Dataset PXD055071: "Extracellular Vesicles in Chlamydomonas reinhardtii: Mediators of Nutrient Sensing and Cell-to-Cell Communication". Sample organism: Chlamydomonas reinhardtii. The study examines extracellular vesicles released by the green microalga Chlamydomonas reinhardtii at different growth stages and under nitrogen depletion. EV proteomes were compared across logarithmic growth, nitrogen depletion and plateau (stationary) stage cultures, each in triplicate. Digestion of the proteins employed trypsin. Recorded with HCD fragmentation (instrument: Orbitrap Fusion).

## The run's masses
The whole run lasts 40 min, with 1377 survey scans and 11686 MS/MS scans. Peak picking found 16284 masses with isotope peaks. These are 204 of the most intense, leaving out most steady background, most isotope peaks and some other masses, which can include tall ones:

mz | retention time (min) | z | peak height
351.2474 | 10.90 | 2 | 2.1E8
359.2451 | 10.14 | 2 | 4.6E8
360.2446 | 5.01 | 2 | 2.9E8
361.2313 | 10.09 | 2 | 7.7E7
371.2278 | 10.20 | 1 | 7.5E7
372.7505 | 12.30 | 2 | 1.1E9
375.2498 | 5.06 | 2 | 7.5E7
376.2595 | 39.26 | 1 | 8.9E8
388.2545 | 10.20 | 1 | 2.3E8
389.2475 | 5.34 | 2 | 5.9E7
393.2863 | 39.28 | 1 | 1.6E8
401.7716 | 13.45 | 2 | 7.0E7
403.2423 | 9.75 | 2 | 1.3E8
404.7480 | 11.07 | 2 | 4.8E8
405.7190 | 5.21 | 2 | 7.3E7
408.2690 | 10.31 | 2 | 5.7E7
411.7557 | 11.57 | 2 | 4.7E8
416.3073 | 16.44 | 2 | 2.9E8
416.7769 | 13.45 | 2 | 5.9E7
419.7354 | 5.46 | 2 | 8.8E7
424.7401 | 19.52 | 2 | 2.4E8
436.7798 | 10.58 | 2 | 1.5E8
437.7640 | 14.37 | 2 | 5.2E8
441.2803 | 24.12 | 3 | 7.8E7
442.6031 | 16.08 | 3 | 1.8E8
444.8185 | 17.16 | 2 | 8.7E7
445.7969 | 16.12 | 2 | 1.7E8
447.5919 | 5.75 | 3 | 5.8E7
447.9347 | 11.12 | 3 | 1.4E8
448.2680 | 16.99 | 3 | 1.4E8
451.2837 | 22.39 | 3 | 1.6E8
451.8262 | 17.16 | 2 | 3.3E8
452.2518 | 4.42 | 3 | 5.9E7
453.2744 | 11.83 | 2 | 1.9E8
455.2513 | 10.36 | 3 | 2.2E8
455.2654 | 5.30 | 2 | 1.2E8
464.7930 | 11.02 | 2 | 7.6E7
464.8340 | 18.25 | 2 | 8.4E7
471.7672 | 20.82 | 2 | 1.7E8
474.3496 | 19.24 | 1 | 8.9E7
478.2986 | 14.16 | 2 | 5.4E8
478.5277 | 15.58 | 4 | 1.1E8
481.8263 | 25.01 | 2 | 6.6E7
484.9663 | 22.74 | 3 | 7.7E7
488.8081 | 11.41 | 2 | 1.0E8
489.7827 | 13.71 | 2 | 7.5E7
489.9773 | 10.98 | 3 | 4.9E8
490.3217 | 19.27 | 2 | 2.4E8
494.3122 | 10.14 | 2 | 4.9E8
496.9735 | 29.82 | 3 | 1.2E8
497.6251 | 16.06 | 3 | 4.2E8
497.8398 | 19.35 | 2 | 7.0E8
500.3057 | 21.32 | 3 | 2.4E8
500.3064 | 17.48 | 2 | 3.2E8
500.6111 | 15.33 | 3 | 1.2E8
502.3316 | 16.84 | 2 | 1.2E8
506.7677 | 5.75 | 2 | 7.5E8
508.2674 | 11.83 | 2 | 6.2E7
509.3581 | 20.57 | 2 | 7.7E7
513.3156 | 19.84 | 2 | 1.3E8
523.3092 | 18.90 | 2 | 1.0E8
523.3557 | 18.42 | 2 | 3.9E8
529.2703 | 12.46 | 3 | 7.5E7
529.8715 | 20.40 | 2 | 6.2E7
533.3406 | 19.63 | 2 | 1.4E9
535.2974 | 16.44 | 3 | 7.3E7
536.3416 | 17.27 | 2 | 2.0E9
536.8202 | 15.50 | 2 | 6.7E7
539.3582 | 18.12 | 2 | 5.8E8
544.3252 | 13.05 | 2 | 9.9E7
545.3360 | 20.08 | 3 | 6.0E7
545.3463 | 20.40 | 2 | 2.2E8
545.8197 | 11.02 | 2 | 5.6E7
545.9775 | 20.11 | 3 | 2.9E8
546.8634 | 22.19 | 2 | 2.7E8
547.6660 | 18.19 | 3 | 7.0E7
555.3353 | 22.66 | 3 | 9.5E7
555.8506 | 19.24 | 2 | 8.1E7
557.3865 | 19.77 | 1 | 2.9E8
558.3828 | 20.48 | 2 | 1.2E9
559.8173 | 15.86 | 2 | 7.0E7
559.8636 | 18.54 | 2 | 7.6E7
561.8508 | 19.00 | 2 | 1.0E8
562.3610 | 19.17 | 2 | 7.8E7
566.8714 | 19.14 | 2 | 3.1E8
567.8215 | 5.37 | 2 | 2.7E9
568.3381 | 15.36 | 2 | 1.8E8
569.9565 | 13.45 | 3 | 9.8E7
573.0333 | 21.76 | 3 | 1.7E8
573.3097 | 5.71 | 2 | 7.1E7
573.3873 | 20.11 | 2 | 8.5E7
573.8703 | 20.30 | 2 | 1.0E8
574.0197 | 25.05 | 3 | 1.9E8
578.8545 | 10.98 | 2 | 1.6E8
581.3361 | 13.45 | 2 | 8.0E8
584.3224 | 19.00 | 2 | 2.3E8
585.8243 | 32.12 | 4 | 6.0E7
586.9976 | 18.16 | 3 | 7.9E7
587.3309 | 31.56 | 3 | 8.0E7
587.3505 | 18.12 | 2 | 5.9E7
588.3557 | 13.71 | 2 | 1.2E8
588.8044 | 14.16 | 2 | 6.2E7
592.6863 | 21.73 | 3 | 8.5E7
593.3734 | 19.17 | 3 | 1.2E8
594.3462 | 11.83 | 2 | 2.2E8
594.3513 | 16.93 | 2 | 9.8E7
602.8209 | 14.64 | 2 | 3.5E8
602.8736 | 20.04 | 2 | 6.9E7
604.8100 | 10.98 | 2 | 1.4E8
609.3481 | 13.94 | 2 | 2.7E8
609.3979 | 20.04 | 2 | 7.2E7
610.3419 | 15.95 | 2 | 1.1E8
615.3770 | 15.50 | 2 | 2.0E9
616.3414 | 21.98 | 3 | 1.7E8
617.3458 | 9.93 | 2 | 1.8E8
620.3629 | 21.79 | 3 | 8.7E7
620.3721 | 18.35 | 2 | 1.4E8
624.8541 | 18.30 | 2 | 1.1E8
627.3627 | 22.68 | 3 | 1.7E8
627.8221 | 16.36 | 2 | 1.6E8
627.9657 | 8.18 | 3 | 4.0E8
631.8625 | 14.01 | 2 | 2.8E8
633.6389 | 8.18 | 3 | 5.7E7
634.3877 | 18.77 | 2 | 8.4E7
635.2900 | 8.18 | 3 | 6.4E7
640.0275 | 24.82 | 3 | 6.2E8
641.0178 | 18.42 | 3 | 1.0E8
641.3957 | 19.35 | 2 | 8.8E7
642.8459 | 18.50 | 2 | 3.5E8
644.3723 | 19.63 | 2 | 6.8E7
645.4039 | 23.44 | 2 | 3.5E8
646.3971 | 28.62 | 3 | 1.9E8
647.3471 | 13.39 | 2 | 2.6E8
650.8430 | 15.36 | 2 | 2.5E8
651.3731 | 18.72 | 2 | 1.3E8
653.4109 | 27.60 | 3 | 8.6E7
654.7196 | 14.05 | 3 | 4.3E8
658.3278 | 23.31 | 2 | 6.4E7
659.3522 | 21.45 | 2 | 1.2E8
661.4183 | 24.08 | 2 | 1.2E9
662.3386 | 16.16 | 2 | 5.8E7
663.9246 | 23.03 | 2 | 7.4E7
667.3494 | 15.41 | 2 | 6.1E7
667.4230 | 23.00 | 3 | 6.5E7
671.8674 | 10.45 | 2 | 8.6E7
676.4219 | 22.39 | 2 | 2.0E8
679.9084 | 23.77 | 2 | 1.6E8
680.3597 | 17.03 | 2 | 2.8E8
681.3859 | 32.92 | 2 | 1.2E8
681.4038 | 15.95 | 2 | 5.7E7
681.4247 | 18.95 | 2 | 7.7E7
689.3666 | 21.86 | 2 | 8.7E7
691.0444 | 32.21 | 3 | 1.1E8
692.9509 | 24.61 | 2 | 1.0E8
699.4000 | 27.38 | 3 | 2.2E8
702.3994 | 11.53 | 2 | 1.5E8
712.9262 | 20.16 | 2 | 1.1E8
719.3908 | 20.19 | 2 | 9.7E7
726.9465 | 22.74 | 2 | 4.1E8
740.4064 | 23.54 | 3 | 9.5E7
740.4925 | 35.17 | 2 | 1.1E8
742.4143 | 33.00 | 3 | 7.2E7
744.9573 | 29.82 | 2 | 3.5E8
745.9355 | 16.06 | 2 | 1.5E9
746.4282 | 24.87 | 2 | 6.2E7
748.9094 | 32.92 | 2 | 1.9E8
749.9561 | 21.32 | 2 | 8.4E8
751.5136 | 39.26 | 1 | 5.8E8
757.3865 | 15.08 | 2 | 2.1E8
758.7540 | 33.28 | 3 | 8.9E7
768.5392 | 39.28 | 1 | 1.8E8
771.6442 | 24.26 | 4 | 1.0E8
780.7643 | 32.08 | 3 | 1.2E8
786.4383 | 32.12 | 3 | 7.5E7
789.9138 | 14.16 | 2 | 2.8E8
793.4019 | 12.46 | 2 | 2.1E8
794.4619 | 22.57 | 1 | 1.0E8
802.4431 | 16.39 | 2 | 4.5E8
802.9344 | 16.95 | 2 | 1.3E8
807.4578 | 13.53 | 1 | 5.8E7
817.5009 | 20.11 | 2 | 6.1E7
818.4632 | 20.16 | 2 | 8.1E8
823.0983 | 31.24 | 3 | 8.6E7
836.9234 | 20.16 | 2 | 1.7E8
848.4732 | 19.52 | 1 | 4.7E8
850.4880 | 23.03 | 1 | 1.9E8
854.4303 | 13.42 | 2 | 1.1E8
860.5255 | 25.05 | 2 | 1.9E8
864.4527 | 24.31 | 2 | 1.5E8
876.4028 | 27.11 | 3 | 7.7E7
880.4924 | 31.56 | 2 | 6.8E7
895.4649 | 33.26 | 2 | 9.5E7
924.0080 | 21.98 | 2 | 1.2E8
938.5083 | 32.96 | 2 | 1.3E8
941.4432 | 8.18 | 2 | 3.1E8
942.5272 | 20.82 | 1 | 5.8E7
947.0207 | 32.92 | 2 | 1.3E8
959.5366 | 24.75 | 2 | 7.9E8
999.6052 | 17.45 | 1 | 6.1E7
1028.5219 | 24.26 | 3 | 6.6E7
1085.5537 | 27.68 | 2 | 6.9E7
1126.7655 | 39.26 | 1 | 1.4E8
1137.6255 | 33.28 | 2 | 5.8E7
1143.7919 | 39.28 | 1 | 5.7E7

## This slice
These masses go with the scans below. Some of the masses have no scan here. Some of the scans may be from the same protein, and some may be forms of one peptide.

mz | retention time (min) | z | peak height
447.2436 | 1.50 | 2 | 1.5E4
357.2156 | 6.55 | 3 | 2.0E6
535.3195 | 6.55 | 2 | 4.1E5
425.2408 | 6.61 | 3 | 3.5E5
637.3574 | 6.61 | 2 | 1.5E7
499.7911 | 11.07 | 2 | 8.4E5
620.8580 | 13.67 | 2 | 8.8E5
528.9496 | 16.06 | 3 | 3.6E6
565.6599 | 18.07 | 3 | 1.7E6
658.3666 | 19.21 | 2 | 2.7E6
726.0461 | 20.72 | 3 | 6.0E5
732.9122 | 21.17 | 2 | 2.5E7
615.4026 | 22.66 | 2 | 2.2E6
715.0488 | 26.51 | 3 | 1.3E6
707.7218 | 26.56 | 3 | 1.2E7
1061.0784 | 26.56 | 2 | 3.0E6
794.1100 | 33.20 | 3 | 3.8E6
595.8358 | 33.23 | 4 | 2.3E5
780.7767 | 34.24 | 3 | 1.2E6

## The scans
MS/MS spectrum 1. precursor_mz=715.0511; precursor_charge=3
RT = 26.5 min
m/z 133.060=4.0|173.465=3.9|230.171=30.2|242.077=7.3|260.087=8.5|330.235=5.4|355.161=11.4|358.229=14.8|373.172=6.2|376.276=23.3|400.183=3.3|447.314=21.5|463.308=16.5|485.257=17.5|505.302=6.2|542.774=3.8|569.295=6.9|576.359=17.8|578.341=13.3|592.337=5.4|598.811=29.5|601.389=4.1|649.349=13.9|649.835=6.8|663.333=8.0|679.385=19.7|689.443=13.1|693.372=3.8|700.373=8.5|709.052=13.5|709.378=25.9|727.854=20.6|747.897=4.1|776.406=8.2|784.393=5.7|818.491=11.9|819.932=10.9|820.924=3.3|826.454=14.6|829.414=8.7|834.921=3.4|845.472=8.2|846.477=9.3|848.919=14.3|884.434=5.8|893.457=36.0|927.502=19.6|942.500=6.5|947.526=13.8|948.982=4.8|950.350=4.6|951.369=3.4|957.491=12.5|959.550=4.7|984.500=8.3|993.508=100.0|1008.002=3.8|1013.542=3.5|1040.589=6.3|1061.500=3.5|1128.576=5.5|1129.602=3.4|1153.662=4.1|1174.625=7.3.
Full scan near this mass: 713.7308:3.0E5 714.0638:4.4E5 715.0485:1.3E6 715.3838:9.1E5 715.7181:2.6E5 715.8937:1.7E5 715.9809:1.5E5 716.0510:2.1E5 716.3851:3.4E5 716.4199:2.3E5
Assigned peaks:
  376.276 y1+ +K(+229.16)
  447.314 y2+ +A
  576.359 y3+ +E
  689.443 y4+ +I
  818.491 y5+ +E
  485.257 y6++ +E(+21.98)
  542.774 y7++ +D
  649.835 y9++ +LT
  747.897 y11++ +PV
  776.406 y12++ +G
  819.932 y13++ +S
  893.457 y14++ +F
  358.229 b1+ +(+229.16)-Q
  505.302 b2+ +F
  592.337 b3+ +S
  649.349 b4+ +G
  845.472 b6+ +PV
  1174.625 b9+ +LTD
  330.235 a1+
  709.052 precursor-H2O+++
  709.378 precursor-NH3+++
  230.171 cleaved tag
Peptide matches:
1. (+229.16)-QFSGPVLTDEEIEAK(+229.16) + a sodium ion in place of a proton (+21.982 Da) (site open), probability 90%

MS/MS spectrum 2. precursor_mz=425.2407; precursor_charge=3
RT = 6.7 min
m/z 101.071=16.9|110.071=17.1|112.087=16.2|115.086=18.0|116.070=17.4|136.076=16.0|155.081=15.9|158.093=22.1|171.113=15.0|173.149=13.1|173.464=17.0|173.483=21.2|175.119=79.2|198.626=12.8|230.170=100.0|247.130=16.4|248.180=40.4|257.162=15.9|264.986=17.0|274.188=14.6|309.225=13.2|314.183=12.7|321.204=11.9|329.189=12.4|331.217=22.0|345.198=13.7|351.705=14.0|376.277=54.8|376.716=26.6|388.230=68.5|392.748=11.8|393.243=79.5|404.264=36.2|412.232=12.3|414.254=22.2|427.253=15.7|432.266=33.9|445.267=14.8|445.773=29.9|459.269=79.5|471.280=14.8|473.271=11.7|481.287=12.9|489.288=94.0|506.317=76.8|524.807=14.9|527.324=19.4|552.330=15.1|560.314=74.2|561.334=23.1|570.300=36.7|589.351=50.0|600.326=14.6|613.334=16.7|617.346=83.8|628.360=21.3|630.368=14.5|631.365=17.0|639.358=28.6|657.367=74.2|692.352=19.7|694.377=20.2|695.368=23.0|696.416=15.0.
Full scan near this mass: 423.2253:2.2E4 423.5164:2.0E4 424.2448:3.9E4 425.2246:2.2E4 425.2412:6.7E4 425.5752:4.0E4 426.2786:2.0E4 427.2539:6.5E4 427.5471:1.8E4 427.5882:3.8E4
Assigned peaks:
  175.119 y1+ +R
  274.188 y2+ +V
  388.230 y4+ +GG
  459.269 y5+ +A
  560.314 y6+ +T
  657.367 y7+ +P
  329.189 y7++
  331.217 b1+ +(+229.16)-T
  432.266 b2+ +T
  489.288 b3+ +G
  617.346 b4+ +Q
  158.093 y1-NH3+
  257.162 y2-NH3+
  314.183 y3-NH3+
  639.358 y7-H2O+
  414.254 b2-H2O+
  471.280 b3-H2O+
  600.326 b4-NH3+
  589.351 a4+
  101.071 imm Q
  112.087 imm R-NH3
  230.170 cleaved tag
Peptide matches:
1. (+229.16)-TTGQPTAGGVR, probability 99%

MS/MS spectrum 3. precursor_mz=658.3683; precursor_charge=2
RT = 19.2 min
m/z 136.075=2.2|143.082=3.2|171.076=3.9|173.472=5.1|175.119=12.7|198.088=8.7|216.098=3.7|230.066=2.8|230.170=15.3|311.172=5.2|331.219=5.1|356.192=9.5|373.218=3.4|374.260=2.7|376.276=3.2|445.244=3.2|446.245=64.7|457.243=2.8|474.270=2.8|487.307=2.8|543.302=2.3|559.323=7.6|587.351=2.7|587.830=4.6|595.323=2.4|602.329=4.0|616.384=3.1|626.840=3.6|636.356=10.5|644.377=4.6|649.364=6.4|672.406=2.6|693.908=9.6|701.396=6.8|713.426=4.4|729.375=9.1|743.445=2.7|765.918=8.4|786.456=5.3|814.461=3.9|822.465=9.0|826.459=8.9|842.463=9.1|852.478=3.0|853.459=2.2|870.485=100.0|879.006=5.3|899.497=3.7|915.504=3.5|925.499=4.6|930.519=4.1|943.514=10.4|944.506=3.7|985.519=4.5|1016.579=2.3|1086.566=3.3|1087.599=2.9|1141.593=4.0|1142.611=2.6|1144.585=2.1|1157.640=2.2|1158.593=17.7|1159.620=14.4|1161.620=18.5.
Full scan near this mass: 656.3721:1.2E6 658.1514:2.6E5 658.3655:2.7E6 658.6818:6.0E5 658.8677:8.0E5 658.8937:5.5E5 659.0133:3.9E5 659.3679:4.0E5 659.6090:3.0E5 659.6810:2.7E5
Assigned peaks:
  175.119 y1+ +R
  373.218 y3+ +PT
  474.270 y4+ +T
  587.351 y5+ +L
  870.485 y7+ +PW
  985.519 y8+ +D
  331.219 b1+ +(+229.16)-T
  446.245 b2+ +D
  543.302 b3+ +P
  729.375 b4+ +W
  842.463 b5+ +L
  943.514 b6+ +T
  1141.593 b8+ +PT
  356.192 y3-NH3+
  457.243 y4-NH3+
  852.478 y7-H2O+
  853.459 y7-NH3+
  925.499 b6-H2O+
  649.364 precursor-H2O++
  595.323 int. PWLTP
  230.170 cleaved tag
Peptide matches:
1. (+229.16)-TDPWLTPTR, probability 90%

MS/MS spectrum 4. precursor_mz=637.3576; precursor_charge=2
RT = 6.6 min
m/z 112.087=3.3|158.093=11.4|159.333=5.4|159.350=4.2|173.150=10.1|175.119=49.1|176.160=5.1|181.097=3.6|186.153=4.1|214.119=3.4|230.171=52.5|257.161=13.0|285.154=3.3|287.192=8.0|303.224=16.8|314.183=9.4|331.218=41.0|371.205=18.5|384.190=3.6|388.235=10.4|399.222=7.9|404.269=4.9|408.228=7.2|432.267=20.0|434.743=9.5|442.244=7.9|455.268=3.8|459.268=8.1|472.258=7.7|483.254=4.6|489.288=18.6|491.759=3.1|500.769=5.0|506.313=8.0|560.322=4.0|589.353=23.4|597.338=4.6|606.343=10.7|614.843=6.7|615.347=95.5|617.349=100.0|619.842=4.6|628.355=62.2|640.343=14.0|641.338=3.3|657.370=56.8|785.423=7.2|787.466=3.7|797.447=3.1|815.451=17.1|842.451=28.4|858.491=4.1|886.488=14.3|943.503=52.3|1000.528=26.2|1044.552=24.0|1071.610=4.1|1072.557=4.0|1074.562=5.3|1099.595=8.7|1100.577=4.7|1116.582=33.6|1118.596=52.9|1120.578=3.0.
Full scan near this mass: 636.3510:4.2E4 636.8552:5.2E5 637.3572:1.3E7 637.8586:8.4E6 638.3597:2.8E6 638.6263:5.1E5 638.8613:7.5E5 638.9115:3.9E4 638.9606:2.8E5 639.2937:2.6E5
Same neutral mass as scan 2, at another charge and at about the same time. The peaks in common include that scan's b2+, b3+, b4+, y1+, y4+, y5+, y6+ and y7+.
Assigned peaks:
  175.119 y1+ +R
  388.235 y4+ +GGV
  459.268 y5+ +A
  560.322 y6+ +T
  657.370 y7+ +P
  785.423 y8+ +Q
  842.451 y9+ +G
  472.258 y10++ +T
  331.218 b1+ +(+229.16)-T
  432.267 b2+ +T
  489.288 b3+ +G
  617.349 b4+ +Q
  815.451 b6+ +PT
  886.488 b7+ +A
  943.503 b8+ +G
  1000.528 b9+ +G
  1099.595 b10+ +V
  158.093 y1-NH3+
  257.161 y2-NH3+
  314.183 y3-NH3+
  371.205 y4-NH3+
  442.244 y5-NH3+
  640.343 y7-NH3+
  797.447 b6-H2O+
  303.224 a1+
  404.269 a2+
  589.353 a4+
  858.491 a7+
  1071.610 a10+
  628.355 precursor-H2O++
  214.119 int. GGV
  285.154 int. AGGV
  384.190 int. TGQP
  483.254 int. PTAGGV
  112.087 imm R-NH3
  230.171 cleaved tag
Peptide matches:
1. (+229.16)-TTGQPTAGGVR, probability 99%

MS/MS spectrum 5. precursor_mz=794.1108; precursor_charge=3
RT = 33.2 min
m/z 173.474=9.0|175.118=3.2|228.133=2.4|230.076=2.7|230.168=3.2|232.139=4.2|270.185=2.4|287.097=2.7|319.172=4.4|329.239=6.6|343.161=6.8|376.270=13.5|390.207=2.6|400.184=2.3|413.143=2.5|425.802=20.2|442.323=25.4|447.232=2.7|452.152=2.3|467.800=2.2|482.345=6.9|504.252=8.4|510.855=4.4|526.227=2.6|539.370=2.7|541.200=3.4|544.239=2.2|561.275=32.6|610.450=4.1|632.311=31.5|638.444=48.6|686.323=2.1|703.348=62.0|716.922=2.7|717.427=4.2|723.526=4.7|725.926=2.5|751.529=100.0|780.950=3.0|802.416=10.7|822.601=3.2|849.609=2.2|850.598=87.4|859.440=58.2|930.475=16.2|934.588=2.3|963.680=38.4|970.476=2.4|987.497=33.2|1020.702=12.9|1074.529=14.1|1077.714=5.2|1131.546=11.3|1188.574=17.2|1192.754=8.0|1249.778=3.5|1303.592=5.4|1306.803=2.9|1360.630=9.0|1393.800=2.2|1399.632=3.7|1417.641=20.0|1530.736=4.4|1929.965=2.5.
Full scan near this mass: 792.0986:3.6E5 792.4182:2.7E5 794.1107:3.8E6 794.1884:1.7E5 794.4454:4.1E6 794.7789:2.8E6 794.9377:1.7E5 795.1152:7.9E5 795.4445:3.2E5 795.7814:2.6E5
Assigned peaks:
  175.118 y1+ +R
  232.139 y2+ +G
  319.172 y3+ +S
  390.207 y4+ +A
  447.232 y5+ +G
  504.252 y6+ +G
  561.275 y7+ +G
  632.311 y8+ +A
  703.348 y9+ +A
  802.416 y10+ +V
  859.440 y11+ +G
  930.475 y12+ +A
  987.497 y13+ +G
  1074.529 y14+ +S
  1131.546 y15+ +G
  1188.574 y16+ +G
  1303.592 y17+ +D
  1360.630 y18+ +G
  1417.641 y19+ +G
  1530.736 y20+ +L
  329.239 b1+ +(+229.16)-V
  442.323 b2+ +L
  539.370 b3+ +P
  638.444 b4+ +V
  751.529 b5+ +L
  850.598 b6+ +V
  963.680 b7+ +L
  1020.702 b8+ +G
  1077.714 b9+ +G
  1192.754 b10+ +D
  1249.778 b11+ +G
  1306.803 b12+ +G
  686.323 y9-NH3+
  970.476 y13-NH3+
  1399.632 y19-H2O+
  610.450 a4+
  822.601 a6+
  228.133 int. LGG
  230.076 int. GGD
  287.097 int. GGDG
  343.161 int. LGGD
  230.168 cleaved tag
Peptide matches:
1. (+229.16)-VLPVLVLGGDGGSGAGVAAGGGASGR, probability 99%

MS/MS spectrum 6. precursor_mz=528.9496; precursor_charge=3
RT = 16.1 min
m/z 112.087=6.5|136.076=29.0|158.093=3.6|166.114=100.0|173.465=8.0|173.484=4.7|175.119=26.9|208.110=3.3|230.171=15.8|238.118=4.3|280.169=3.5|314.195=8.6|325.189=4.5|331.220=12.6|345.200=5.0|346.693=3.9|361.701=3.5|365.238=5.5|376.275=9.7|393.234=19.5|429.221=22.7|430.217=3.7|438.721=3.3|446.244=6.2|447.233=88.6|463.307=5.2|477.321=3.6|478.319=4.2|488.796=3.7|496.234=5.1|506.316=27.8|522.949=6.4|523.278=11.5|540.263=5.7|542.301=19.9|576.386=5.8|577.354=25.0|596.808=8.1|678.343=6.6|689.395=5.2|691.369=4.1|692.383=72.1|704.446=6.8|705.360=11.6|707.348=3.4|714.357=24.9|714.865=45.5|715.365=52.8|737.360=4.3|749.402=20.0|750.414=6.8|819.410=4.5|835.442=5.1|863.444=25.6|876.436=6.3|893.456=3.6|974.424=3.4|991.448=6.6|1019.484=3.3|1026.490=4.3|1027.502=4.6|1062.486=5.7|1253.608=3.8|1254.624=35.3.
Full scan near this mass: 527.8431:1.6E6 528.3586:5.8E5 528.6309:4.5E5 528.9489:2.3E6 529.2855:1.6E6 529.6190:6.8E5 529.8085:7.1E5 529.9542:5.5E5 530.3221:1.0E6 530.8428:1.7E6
Assigned peaks:
  175.119 y1+ +R
  331.220 y2+ +R
  166.114 y2++
  446.244 y3+ +D
  280.169 y4++ +L
  361.701 y5++ +Y
  893.456 y7+ +GN
  447.233 y7++
  540.263 y9++ +AD
  596.808 y10++ +L
  393.234 b1+ +(+229.16)-Y
  506.316 b2+ +L
  577.354 b3+ +A
  692.383 b4+ +D
  749.402 b5+ +G
  863.444 b6+ +N
  1254.624 b9+ +YLD
  158.093 y1-NH3+
  314.195 y2-NH3+
  429.221 y3-NH3+
  542.301 y4-NH3+
  705.360 y5-NH3+
  819.410 y6-NH3+
  876.436 y7-NH3+
  438.721 y7-NH3++
  991.448 y8-NH3+
  496.234 y8-NH3++
  1062.486 y9-NH3+
  365.238 a1+
  478.319 a2+
  522.949 precursor-H2O+++
  523.278 precursor-NH3+++
  112.087 imm R-NH3
  136.076 imm Y
  230.171 cleaved tag
Peptide matches:
1. (+229.16)-YLADGNYLDRR, probability 99%

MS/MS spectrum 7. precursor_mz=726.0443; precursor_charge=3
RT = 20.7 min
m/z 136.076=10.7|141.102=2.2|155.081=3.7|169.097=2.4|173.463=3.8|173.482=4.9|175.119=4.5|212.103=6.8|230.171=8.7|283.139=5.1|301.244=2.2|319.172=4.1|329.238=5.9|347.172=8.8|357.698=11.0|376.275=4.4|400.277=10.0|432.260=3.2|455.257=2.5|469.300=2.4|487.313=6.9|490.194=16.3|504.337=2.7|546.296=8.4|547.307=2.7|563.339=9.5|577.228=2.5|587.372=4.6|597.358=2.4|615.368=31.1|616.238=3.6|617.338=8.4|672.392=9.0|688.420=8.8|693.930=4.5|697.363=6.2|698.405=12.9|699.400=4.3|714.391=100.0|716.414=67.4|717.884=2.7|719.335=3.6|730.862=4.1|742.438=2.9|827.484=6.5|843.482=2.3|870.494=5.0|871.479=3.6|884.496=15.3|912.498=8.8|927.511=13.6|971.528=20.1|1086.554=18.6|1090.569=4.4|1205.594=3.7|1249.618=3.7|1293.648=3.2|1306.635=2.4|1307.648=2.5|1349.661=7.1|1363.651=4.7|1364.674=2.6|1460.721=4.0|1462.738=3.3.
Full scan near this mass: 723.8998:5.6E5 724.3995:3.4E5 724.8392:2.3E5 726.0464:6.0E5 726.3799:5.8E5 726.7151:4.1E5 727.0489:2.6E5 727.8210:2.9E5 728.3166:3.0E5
Assigned peaks:
  175.119 y1+ +R
  319.172 y3+ +SG
  432.260 y4+ +L
  546.296 y5+ +N
  617.338 y6+ +A
  714.391 y7+ +P
  357.698 y7++
  827.484 y8+ +L
  884.496 y9+ +G
  971.528 y10+ +S
  1086.554 y11+ +D
  1249.618 y12+ +Y
  1306.635 y13+ +G
  1363.651 y14+ +G
  1460.721 y15+ +P
  730.862 y15++
  329.238 b1+ +(+229.16)-V
  400.277 b2+ +A
  487.313 b3+ +S
  615.368 b4+ +Q
  716.414 b5+ +T
  870.494 b7+ +PG
  927.511 b8+ +G
  1090.569 b9+ +Y
  1205.594 b10+ +D
  1349.661 b12+ +SG
  1462.738 b13+ +L
  697.363 y7-NH3+
  469.300 b3-H2O+
  597.358 b4-H2O+
  698.405 b5-H2O+
  301.244 a1+
  587.372 a4+
  688.420 a5+
  141.102 int. PA-CO
  155.081 int. PG
  169.097 int. PA
  212.103 int. PGG
  283.139 int. PAN
  490.194 int. PGGYD
  577.228 int. PGGYDS
  136.076 imm Y
  230.171 cleaved tag
  1307.648 y13+ iso1
Peptide matches:
1. (+229.16)-VASQTPGGYDSGLPANLSGR, probability 99%

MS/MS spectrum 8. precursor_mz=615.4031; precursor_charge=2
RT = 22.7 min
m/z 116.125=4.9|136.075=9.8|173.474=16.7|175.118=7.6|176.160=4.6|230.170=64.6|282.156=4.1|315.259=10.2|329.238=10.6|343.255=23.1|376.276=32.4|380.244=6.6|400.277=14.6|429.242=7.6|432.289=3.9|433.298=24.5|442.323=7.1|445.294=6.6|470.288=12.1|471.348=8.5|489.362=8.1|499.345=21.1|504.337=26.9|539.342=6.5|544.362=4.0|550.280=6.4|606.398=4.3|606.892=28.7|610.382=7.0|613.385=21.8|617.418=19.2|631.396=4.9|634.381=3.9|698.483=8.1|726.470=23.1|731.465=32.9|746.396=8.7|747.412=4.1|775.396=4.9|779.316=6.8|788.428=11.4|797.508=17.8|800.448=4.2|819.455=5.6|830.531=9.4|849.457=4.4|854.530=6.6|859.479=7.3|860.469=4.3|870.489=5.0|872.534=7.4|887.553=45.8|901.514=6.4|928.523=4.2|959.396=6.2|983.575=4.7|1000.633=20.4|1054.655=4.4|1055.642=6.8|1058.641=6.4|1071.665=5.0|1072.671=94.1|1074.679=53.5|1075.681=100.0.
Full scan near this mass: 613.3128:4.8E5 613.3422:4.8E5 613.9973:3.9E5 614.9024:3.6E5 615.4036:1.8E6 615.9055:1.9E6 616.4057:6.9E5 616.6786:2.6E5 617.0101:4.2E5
Assigned peaks:
  376.276 y1+ +K(+229.16)
  433.298 y2+ +G
  504.337 y3+ +A
  617.418 y4+ +L
  731.465 y5+ +N
  830.531 y6+ +V
  887.553 y7+ +G
  343.255 b1+ +(+229.16)-L
  400.277 b2+ +G
  499.345 b3+ +V
  613.385 b4+ +N
  726.470 b5+ +L
  797.508 b6+ +A
  854.530 b7+ +G
  315.259 a1+
  471.348 a3+
  606.398 precursor-H2O++
  606.892 precursor-NH3++
  230.170 cleaved tag
Peptide matches:
1. (+229.16)-LGVNLAGK(+229.16), probability 99%

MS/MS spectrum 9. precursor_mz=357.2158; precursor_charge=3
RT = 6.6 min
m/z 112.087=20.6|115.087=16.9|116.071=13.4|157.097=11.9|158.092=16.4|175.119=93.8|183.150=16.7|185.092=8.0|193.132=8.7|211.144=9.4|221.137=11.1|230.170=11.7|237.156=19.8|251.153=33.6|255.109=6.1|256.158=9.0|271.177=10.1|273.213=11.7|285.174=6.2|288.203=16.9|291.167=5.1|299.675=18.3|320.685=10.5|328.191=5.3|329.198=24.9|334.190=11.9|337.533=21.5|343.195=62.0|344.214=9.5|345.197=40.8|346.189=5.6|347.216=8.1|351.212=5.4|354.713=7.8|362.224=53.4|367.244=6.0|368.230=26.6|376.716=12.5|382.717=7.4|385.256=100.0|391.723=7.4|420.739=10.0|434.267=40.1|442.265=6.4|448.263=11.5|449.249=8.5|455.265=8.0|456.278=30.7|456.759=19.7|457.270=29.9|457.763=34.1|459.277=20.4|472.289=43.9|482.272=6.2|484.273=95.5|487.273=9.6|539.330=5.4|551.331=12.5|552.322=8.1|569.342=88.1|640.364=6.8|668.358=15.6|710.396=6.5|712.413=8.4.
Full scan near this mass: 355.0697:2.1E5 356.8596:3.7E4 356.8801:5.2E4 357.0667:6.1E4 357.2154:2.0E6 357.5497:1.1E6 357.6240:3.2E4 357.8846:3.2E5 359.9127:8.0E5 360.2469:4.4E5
Assigned peaks:
  175.119 y1+ +R
  288.203 y2+ +L
  385.256 y3+ +P
  193.132 y3++
  472.289 y4+ +S
  569.342 y5+ +P
  285.174 y5++
  345.197 b1+ +(+229.16)-D
  251.153 b2++ +R
  343.195 b4++ +PS
  391.723 b5++ +P
  448.263 b6++ +L
  158.092 y1-NH3+
  271.177 y2-NH3+
  367.244 y3-H2O+
  368.230 y3-NH3+
  455.265 y4-NH3+
  551.331 y5-H2O+
  354.713 y6-NH3++
  484.273 b2-NH3+
  291.167 b3-NH3++
  668.358 b4-NH3+
  334.190 b4-H2O++
  382.717 b5-H2O++
  351.212 precursor-H2O+++
  157.097 int. PS-CO
  183.150 int. PL-CO
  185.092 int. PS
  211.144 int. PL
  112.087 imm R-NH3
  230.170 cleaved tag
Peptide matches:
1. (+229.16)-DRPSPLR, probability 99%

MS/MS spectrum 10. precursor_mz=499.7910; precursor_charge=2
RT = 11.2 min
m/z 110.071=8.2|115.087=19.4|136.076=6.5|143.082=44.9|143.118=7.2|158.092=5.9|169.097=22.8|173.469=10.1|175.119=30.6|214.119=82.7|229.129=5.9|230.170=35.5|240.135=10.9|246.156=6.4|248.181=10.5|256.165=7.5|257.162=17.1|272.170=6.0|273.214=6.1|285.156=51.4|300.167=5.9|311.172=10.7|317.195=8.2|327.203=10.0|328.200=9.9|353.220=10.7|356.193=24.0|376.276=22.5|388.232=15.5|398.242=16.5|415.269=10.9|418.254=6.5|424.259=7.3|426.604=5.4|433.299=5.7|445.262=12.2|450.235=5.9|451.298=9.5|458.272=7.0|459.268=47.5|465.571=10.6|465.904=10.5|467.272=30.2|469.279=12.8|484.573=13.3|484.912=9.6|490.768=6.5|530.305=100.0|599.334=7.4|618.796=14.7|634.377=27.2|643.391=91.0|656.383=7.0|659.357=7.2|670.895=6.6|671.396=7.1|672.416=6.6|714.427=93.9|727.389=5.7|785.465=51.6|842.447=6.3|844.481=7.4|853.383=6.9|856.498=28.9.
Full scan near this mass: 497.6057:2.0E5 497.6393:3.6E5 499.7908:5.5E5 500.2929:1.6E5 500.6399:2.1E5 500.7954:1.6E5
Assigned peaks:
  175.119 y1+ +R
  246.156 y2+ +A
  317.195 y3+ +A
  388.232 y4+ +A
  459.268 y5+ +A
  530.305 y6+ +A
  643.391 y7+ +L
  714.427 y8+ +A
  785.465 y9+ +A
  856.498 y10+ +A
  143.082 b2+ +AA
  214.119 b3+ +A
  285.156 b4+ +A
  356.193 b5+ +A
  469.279 b6+ +L
  158.092 y1-NH3+
  229.129 y2-NH3+
  300.167 y3-NH3+
  115.087 a2+
  257.162 a4+
  328.200 a5+
  256.165 int. AAL
  327.203 int. AAAL
Peptide matches:
1. AAAAALAAAAAR, probability 99%

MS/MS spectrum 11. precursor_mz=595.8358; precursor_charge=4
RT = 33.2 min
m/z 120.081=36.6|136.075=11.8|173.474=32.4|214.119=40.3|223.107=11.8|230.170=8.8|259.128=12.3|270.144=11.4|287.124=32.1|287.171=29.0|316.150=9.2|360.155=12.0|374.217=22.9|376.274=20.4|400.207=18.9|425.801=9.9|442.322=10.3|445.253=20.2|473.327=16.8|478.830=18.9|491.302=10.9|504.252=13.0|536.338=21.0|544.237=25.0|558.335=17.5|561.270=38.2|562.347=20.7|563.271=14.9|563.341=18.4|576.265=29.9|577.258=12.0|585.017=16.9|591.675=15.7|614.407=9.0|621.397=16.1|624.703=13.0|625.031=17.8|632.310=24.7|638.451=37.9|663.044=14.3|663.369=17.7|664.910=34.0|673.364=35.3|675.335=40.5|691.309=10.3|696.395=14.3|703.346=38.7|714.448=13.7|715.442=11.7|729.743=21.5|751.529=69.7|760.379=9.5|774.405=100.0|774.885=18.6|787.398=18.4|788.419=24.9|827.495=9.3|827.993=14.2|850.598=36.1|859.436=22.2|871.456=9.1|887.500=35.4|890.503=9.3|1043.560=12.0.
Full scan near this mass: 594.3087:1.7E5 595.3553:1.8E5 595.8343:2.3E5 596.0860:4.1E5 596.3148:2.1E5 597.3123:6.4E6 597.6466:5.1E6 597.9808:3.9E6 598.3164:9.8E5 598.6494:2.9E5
The same neutral mass as scan 5, at another charge and at about the same time. The peaks in common include that scan's b2+, b5+, b6+, y6+, y7+, y8+, y9+ and y11+.
Assigned peaks:
  504.252 y6+
  561.270 y7+ +G
  632.310 y8+ +A
  703.346 y9+ +A
  859.436 y11+ +GV
  442.322 b2+ +(+229.16)-VL
  751.529 b5+ +PVL
  850.598 b6+ +V
  230.170 cleaved tag
Peptide matches:
1. (+229.16)-VLPVLVLGGDGGSGAGVAAGGGASGR, probability 90%

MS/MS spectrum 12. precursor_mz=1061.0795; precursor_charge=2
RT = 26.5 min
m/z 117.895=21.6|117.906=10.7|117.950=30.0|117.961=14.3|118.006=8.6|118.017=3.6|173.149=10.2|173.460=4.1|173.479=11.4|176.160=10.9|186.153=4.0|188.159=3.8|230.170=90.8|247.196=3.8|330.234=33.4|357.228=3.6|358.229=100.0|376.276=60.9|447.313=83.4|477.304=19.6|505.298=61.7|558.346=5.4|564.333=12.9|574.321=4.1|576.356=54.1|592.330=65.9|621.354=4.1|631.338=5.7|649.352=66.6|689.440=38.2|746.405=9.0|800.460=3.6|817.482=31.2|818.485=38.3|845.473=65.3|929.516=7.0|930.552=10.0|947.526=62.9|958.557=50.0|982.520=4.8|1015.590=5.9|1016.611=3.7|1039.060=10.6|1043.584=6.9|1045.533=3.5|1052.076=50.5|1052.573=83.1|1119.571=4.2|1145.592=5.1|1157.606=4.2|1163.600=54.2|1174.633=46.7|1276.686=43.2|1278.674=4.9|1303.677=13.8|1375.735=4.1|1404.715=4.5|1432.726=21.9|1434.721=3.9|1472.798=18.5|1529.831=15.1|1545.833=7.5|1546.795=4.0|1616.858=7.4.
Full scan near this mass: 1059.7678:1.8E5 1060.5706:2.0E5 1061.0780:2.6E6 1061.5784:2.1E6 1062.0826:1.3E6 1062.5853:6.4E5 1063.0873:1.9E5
Compared with scan 1, this peptide measures about 21.99 Da lighter. Recurring here: scan 1's b4+, b6+, b9+, y1+, y2+, y3+, y4+ and y5+.
Assigned peaks:
  376.276 y1+ +K(+229.16)
  447.313 y2+ +A
  576.356 y3+ +E
  689.440 y4+ +I
  818.485 y5+ +E
  947.526 y6+ +E
  1163.600 y8+ +TD
  1276.686 y9+ +L
  1472.798 y11+ +PV
  1529.831 y12+ +G
  1616.858 y13+ +S
  358.229 b1+ +(+229.16)-Q
  505.298 b2+ +F
  592.330 b3+ +S
  649.352 b4+ +G
  746.405 b5+ +P
  845.473 b6+ +V
  958.557 b7+ +L
  1174.633 b9+ +TD
  1303.677 b10+ +E
  1432.726 b11+ +E
  558.346 y3-H2O+
  929.516 y6-H2O+
  1045.533 y7-NH3+
  1145.592 y8-H2O+
  574.321 b3-H2O+
  631.338 b4-H2O+
  1157.606 b9-NH3+
  330.234 a1+
  477.304 a2+
  564.333 a3+
  621.354 a4+
  817.482 a6+
  1404.715 a11+
  1052.076 precursor-H2O++
  1052.573 precursor-NH3++
  230.170 cleaved tag
Peptide matches:
1. (+229.16)-QFSGPVLTDEEIEAK(+229.16), probability 99%

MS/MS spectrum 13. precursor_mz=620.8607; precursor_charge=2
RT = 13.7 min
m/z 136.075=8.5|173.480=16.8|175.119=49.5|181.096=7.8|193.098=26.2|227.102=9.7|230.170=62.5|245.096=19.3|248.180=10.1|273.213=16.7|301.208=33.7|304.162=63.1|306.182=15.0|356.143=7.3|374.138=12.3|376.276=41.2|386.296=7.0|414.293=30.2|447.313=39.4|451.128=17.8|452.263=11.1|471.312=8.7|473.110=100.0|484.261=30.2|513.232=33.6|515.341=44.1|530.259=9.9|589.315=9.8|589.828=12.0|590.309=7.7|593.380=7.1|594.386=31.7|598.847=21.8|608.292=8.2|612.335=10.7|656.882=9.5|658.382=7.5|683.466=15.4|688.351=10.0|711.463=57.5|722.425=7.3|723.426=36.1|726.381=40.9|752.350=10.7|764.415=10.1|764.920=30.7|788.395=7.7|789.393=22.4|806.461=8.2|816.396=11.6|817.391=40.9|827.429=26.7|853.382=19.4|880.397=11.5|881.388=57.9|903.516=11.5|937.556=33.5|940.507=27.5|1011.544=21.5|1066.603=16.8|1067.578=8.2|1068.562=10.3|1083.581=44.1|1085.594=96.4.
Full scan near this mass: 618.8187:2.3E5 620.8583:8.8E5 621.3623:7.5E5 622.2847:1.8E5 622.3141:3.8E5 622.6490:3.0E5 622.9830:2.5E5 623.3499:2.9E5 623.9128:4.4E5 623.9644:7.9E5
Assigned peaks:
  175.119 y1+ +R
  304.162 y2+ +E
  530.259 y4+ +PE
  726.381 y6+ +PV
  827.429 y7+ +T
  940.507 y8+ +I
  301.208 b1+ +(+229.16)-A
  414.293 b2+ +I
  515.341 b3+ +T
  711.463 b5+ +PV
  937.556 b7+ +PE
  1066.603 b8+ +E
  513.232 y4-NH3+
  594.386 b4-H2O+
  273.213 a1+
  386.296 a2+
  683.466 a5+
  230.170 cleaved tag
Peptide matches:
1. (+229.16)-AITPVPEER, probability 99%

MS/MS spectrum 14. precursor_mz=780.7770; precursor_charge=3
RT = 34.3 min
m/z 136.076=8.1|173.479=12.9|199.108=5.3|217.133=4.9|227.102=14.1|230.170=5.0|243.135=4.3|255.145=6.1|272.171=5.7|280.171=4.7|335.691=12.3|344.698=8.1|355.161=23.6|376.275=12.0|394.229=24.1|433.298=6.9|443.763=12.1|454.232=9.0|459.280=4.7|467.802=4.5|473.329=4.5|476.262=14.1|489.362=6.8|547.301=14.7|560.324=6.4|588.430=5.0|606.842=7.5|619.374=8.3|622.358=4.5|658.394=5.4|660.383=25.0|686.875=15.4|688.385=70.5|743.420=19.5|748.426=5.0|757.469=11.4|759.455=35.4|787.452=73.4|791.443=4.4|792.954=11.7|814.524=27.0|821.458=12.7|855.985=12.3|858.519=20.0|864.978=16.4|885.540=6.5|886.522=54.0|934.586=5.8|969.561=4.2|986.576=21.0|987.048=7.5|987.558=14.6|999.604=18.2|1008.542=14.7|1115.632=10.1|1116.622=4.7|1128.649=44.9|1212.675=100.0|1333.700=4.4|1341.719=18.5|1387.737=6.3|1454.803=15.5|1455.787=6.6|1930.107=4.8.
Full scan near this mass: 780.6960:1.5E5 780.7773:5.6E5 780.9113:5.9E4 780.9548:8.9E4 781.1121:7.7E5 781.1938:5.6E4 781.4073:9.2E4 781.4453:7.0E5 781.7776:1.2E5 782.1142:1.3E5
Assigned peaks:
  272.171 y2+ +PR
  476.262 y4+ +GF
  547.301 y5+ +A
  660.383 y6+ +L
  759.455 y7+ +V
  858.519 y8+ +V
  986.576 y9+ +Q
  1115.632 y10+ +E
  1212.675 y11+ +P
  606.842 y11++
  1341.719 y12+ +E
  1454.803 y13+ +L
  459.280 b3+ +(+229.16)-TAG
  560.324 b4+ +T
  688.385 b5+ +Q
  787.452 b6+ +V
  886.522 b7+ +V
  999.604 b8+ +L
  1128.649 b9+ +E
  255.145 y2-NH3+
  969.561 y9-NH3+
  199.108 int. EP-CO
  227.102 int. EP
  243.135 int. LE
  355.161 int. PEQ
  454.232 int. PEQV
  230.170 cleaved tag
Peptide matches:
1. (+229.16)-TAGTQVVLEPEQVVLAGFPR, probability 99%
Likely interfering peptide: (+229.16)-DLLSVVSC(+57.02)TEPYEWGK(+229.16) (3+, m/z 781.08): y1+ 376.275, y2+ 433.298, y3+ 619.374, b4+ 658.394, b5+ 757.469, y6+ 1008.542

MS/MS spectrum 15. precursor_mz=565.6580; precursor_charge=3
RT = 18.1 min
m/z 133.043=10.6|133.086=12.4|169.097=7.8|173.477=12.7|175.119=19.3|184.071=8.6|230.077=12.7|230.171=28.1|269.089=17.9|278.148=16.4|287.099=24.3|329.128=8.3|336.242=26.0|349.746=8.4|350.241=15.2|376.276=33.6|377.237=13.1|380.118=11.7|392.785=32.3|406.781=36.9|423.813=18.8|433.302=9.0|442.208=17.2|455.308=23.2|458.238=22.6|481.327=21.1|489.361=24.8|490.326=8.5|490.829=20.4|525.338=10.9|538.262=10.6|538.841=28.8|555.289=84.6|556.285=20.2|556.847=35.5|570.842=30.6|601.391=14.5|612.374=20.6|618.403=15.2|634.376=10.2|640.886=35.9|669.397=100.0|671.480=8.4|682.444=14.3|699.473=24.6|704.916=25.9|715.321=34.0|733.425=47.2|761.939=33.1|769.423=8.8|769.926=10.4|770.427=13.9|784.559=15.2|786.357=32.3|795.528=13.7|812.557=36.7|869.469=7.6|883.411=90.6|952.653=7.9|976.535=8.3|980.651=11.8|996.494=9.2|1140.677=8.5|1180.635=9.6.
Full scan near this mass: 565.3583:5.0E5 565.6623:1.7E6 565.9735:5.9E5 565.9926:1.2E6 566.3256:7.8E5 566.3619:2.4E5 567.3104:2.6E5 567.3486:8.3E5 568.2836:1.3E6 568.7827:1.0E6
Assigned peaks:
  175.119 y1+ +R
  458.238 y4+ +PGE
  555.289 y5+ +P
  278.148 y5++
  715.321 y6+ +C(+57.02)
  786.357 y7+ +A
  883.411 y8+ +P
  442.208 y8++
  996.494 y9+ +L
  699.473 b4+
  350.241 b4++
  812.557 b5+ +L
  406.781 b5++
  455.308 b6++ +P
  980.651 b7+ +A
  490.829 b7++
  1140.677 b8+ +C(+57.02)
  570.842 b8++
  538.262 y5-NH3+
  682.444 b4-NH3+
  795.528 b5-NH3+
  671.480 a4+
  784.559 a5+
  952.653 a7+
  169.097 int. PA
  329.128 int. PAC(+57.02)
  133.043 imm C(cam)
  230.171 cleaved tag
Peptide matches:
1. (+229.16)-RLTVLPAC(+57.02)PPGER, probability 99%

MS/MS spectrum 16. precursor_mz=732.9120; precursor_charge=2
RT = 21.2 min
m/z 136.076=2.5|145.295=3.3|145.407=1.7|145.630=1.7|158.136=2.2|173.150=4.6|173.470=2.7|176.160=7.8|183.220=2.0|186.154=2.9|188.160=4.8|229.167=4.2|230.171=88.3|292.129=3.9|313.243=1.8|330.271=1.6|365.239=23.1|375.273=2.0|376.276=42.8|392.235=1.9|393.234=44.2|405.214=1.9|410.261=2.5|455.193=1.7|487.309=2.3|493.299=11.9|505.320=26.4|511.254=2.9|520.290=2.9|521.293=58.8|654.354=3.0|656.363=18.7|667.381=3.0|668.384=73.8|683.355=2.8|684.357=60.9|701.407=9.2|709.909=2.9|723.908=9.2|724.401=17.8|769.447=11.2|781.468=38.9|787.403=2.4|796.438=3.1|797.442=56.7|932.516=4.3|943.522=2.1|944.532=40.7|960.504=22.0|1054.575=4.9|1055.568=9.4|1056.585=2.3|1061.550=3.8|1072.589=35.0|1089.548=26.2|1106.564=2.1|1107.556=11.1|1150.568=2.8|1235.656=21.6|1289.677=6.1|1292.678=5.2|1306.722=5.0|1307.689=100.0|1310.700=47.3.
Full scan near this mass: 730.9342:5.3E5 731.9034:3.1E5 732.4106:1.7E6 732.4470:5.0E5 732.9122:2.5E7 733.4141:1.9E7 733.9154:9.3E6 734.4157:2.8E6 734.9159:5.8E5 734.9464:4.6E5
Assigned peaks:
  376.276 y1+ +K(+229.16)
  505.320 y2+ +E
  668.384 y3+ +Y
  781.468 y4+ +I
  944.532 y5+ +Y
  1072.589 y6+ +Q
  393.234 b1+ +(+229.16)-Y
  521.293 b2+ +Q
  684.357 b3+ +Y
  797.442 b4+ +I
  960.504 b5+ +Y
  1089.548 b6+ +E
  487.309 y2-H2O+
  1054.575 y6-H2O+
  1055.568 y6-NH3+
  365.239 a1+
  493.299 a2+
  656.363 a3+
  769.447 a4+
  932.516 a5+
  1061.550 a6+
  723.908 precursor-H2O++
  724.401 precursor-NH3++
  292.129 int. QY
  405.214 int. QYI
  136.076 imm Y
  230.171 cleaved tag
Peptide matches:
1. (+229.16)-YQYIYEK(+229.16), probability 99%

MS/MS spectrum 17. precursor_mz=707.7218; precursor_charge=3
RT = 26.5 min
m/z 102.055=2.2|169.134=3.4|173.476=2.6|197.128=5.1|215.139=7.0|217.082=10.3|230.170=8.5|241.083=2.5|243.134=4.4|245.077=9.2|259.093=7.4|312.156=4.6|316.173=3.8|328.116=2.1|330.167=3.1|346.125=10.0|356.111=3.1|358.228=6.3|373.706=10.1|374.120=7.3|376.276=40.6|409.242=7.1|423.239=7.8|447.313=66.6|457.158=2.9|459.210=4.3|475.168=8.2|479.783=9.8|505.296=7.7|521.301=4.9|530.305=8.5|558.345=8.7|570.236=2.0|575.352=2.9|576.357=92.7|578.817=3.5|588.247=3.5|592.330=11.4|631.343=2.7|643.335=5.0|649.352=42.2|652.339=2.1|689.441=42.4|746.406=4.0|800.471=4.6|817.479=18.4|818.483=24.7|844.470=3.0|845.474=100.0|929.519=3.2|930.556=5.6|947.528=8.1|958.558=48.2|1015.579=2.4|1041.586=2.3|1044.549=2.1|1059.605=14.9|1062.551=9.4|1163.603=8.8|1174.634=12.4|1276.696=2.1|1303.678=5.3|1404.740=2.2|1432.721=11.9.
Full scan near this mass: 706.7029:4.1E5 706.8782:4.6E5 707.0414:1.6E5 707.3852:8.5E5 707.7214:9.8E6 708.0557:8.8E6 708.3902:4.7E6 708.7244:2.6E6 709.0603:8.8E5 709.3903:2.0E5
The same neutral mass as scan 12, in a different charge state and at about the same time. The peaks in common include scan 12's y1+, y2+, y3+, y4+, y5+, y6+, y8+ and y9+.
Assigned peaks:
  376.276 y1+ +K(+229.16)
  447.313 y2+ +A
  576.357 y3+ +E
  689.441 y4+ +I
  818.483 y5+ +E
  947.528 y6+ +E
  1062.551 y7+ +D
  1163.603 y8+ +T
  1276.696 y9+ +L
  358.228 b1+ +(+229.16)-Q
  505.296 b2+ +F
  592.330 b3+ +S
  649.352 b4+ +G
  746.406 b5+ +P
  845.474 b6+ +V
  958.558 b7+ +L
  1059.605 b8+ +T
  1174.634 b9+ +D
  1303.678 b10+ +E
  1432.721 b11+ +E
  558.345 y3-H2O+
  800.471 y5-H2O+
  929.519 y6-H2O+
  1044.549 y7-H2O+
  631.343 b4-H2O+
  1041.586 b8-H2O+
  817.479 a6+
  169.134 int. PV-CO
  197.128 int. PV
  215.139 int. LT
  217.082 int. TD
  241.083 int. EE-H2O
  243.134 int. EI
  245.077 int. DE
  259.093 int. EE
  312.156 int. LTD-H2O
  328.116 int. TDE-H2O
  330.167 int. LTD
  346.125 int. TDE
  356.111 int. DEE-H2O
  374.120 int. DEE
  459.210 int. LTDE
  475.168 int. TDEE
  102.055 imm E
  230.170 cleaved tag
Peptide matches:
1. (+229.16)-QFSGPVLTDEEIEAK(+229.16), probability 99%

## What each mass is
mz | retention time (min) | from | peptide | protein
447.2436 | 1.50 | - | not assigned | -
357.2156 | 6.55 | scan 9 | (+229.16)-DRPSPLR | Polycystin cation channel PKD1/PKD2 domain-containing protein (A0A2K3CZJ6)
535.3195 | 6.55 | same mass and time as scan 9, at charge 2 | (+229.16)-DRPSPLR | Polycystin cation channel PKD1/PKD2 domain-containing protein (A0A2K3CZJ6)
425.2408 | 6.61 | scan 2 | (+229.16)-TTGQPTAGGVR | Polycystin cation channel PKD1/PKD2 domain-containing protein (A0A2K3CZJ6)
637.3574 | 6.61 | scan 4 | (+229.16)-TTGQPTAGGVR | Polycystin cation channel PKD1/PKD2 domain-containing protein (A0A2K3CZJ6)
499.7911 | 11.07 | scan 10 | AAAAALAAAAAR | Polycystin cation channel PKD1/PKD2 domain-containing protein (A0A2K3CZJ6)
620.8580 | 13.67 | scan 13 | (+229.16)-AITPVPEER | Polycystin cation channel PKD1/PKD2 domain-containing protein (A0A2K3CZJ6)
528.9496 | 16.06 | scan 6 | (+229.16)-YLADGNYLDRR | Polycystin cation channel PKD1/PKD2 domain-containing protein (A0A2K3CZJ6)
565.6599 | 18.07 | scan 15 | (+229.16)-RLTVLPAC(+57.02)PPGER | Polycystin cation channel PKD1/PKD2 domain-containing protein (A0A2K3CZJ6)
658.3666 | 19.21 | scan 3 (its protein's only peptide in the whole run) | (+229.16)-TDPWLTPTR | Peptidase M11 gametolysin domain-containing protein (A0A2K3CPF9) (rests on one peptide)
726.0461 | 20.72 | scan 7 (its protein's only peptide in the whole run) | (+229.16)-VASQTPGGYDSGLPANLSGR | Peptidase M11 gametolysin domain-containing protein (A0A2K3DX32) (rests on one peptide)
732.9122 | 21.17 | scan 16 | (+229.16)-YQYIYEK(+229.16) | Uncharacterized protein (A8HYQ6)
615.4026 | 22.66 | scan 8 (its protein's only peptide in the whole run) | (+229.16)-LGVNLAGK(+229.16) | DEK-C domain-containing protein (A8JH97) (rests on one peptide)
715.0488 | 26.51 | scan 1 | (+229.16)-QFSGPVLTDEEIEAK(+229.16) plus a sodium ion in place of a proton (+21.982 Da), site not determined | Uncharacterized protein (A8HYQ6)
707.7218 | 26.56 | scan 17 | (+229.16)-QFSGPVLTDEEIEAK(+229.16) | Uncharacterized protein (A8HYQ6)
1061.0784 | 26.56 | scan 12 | (+229.16)-QFSGPVLTDEEIEAK(+229.16) | Uncharacterized protein (A8HYQ6)
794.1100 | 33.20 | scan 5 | (+229.16)-VLPVLVLGGDGGSGAGVAAGGGASGR | Polycystin cation channel PKD1/PKD2 domain-containing protein (A0A2K3CZJ6)
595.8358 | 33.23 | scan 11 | (+229.16)-VLPVLVLGGDGGSGAGVAAGGGASGR | Polycystin cation channel PKD1/PKD2 domain-containing protein (A0A2K3CZJ6)
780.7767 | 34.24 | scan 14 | (+229.16)-TAGTQVVLEPEQVVLAGFPR | Uncharacterized protein (A0A2K3E0P6)

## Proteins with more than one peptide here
- Scans 1, 12, 16 and 17: 2 peptides of Uncharacterized protein (CHLRE_06g251000v5, A8HYQ6). These scans cover residues 232-253 of its 317 residues.
- Scans 2, 4, 5, 6, 9, 10, 11, 13 and 15: 7 peptides of Polycystin cation channel PKD1/PKD2 domain-containing protein (CHLRE_13g569550v5, A0A2K3CZJ6). These scans cover residues 1806-1818, 2798-2823, 2974-2984, 3523-3534, 4163-4173, 4209-4215 and 4253-4261 of its 4408 residues.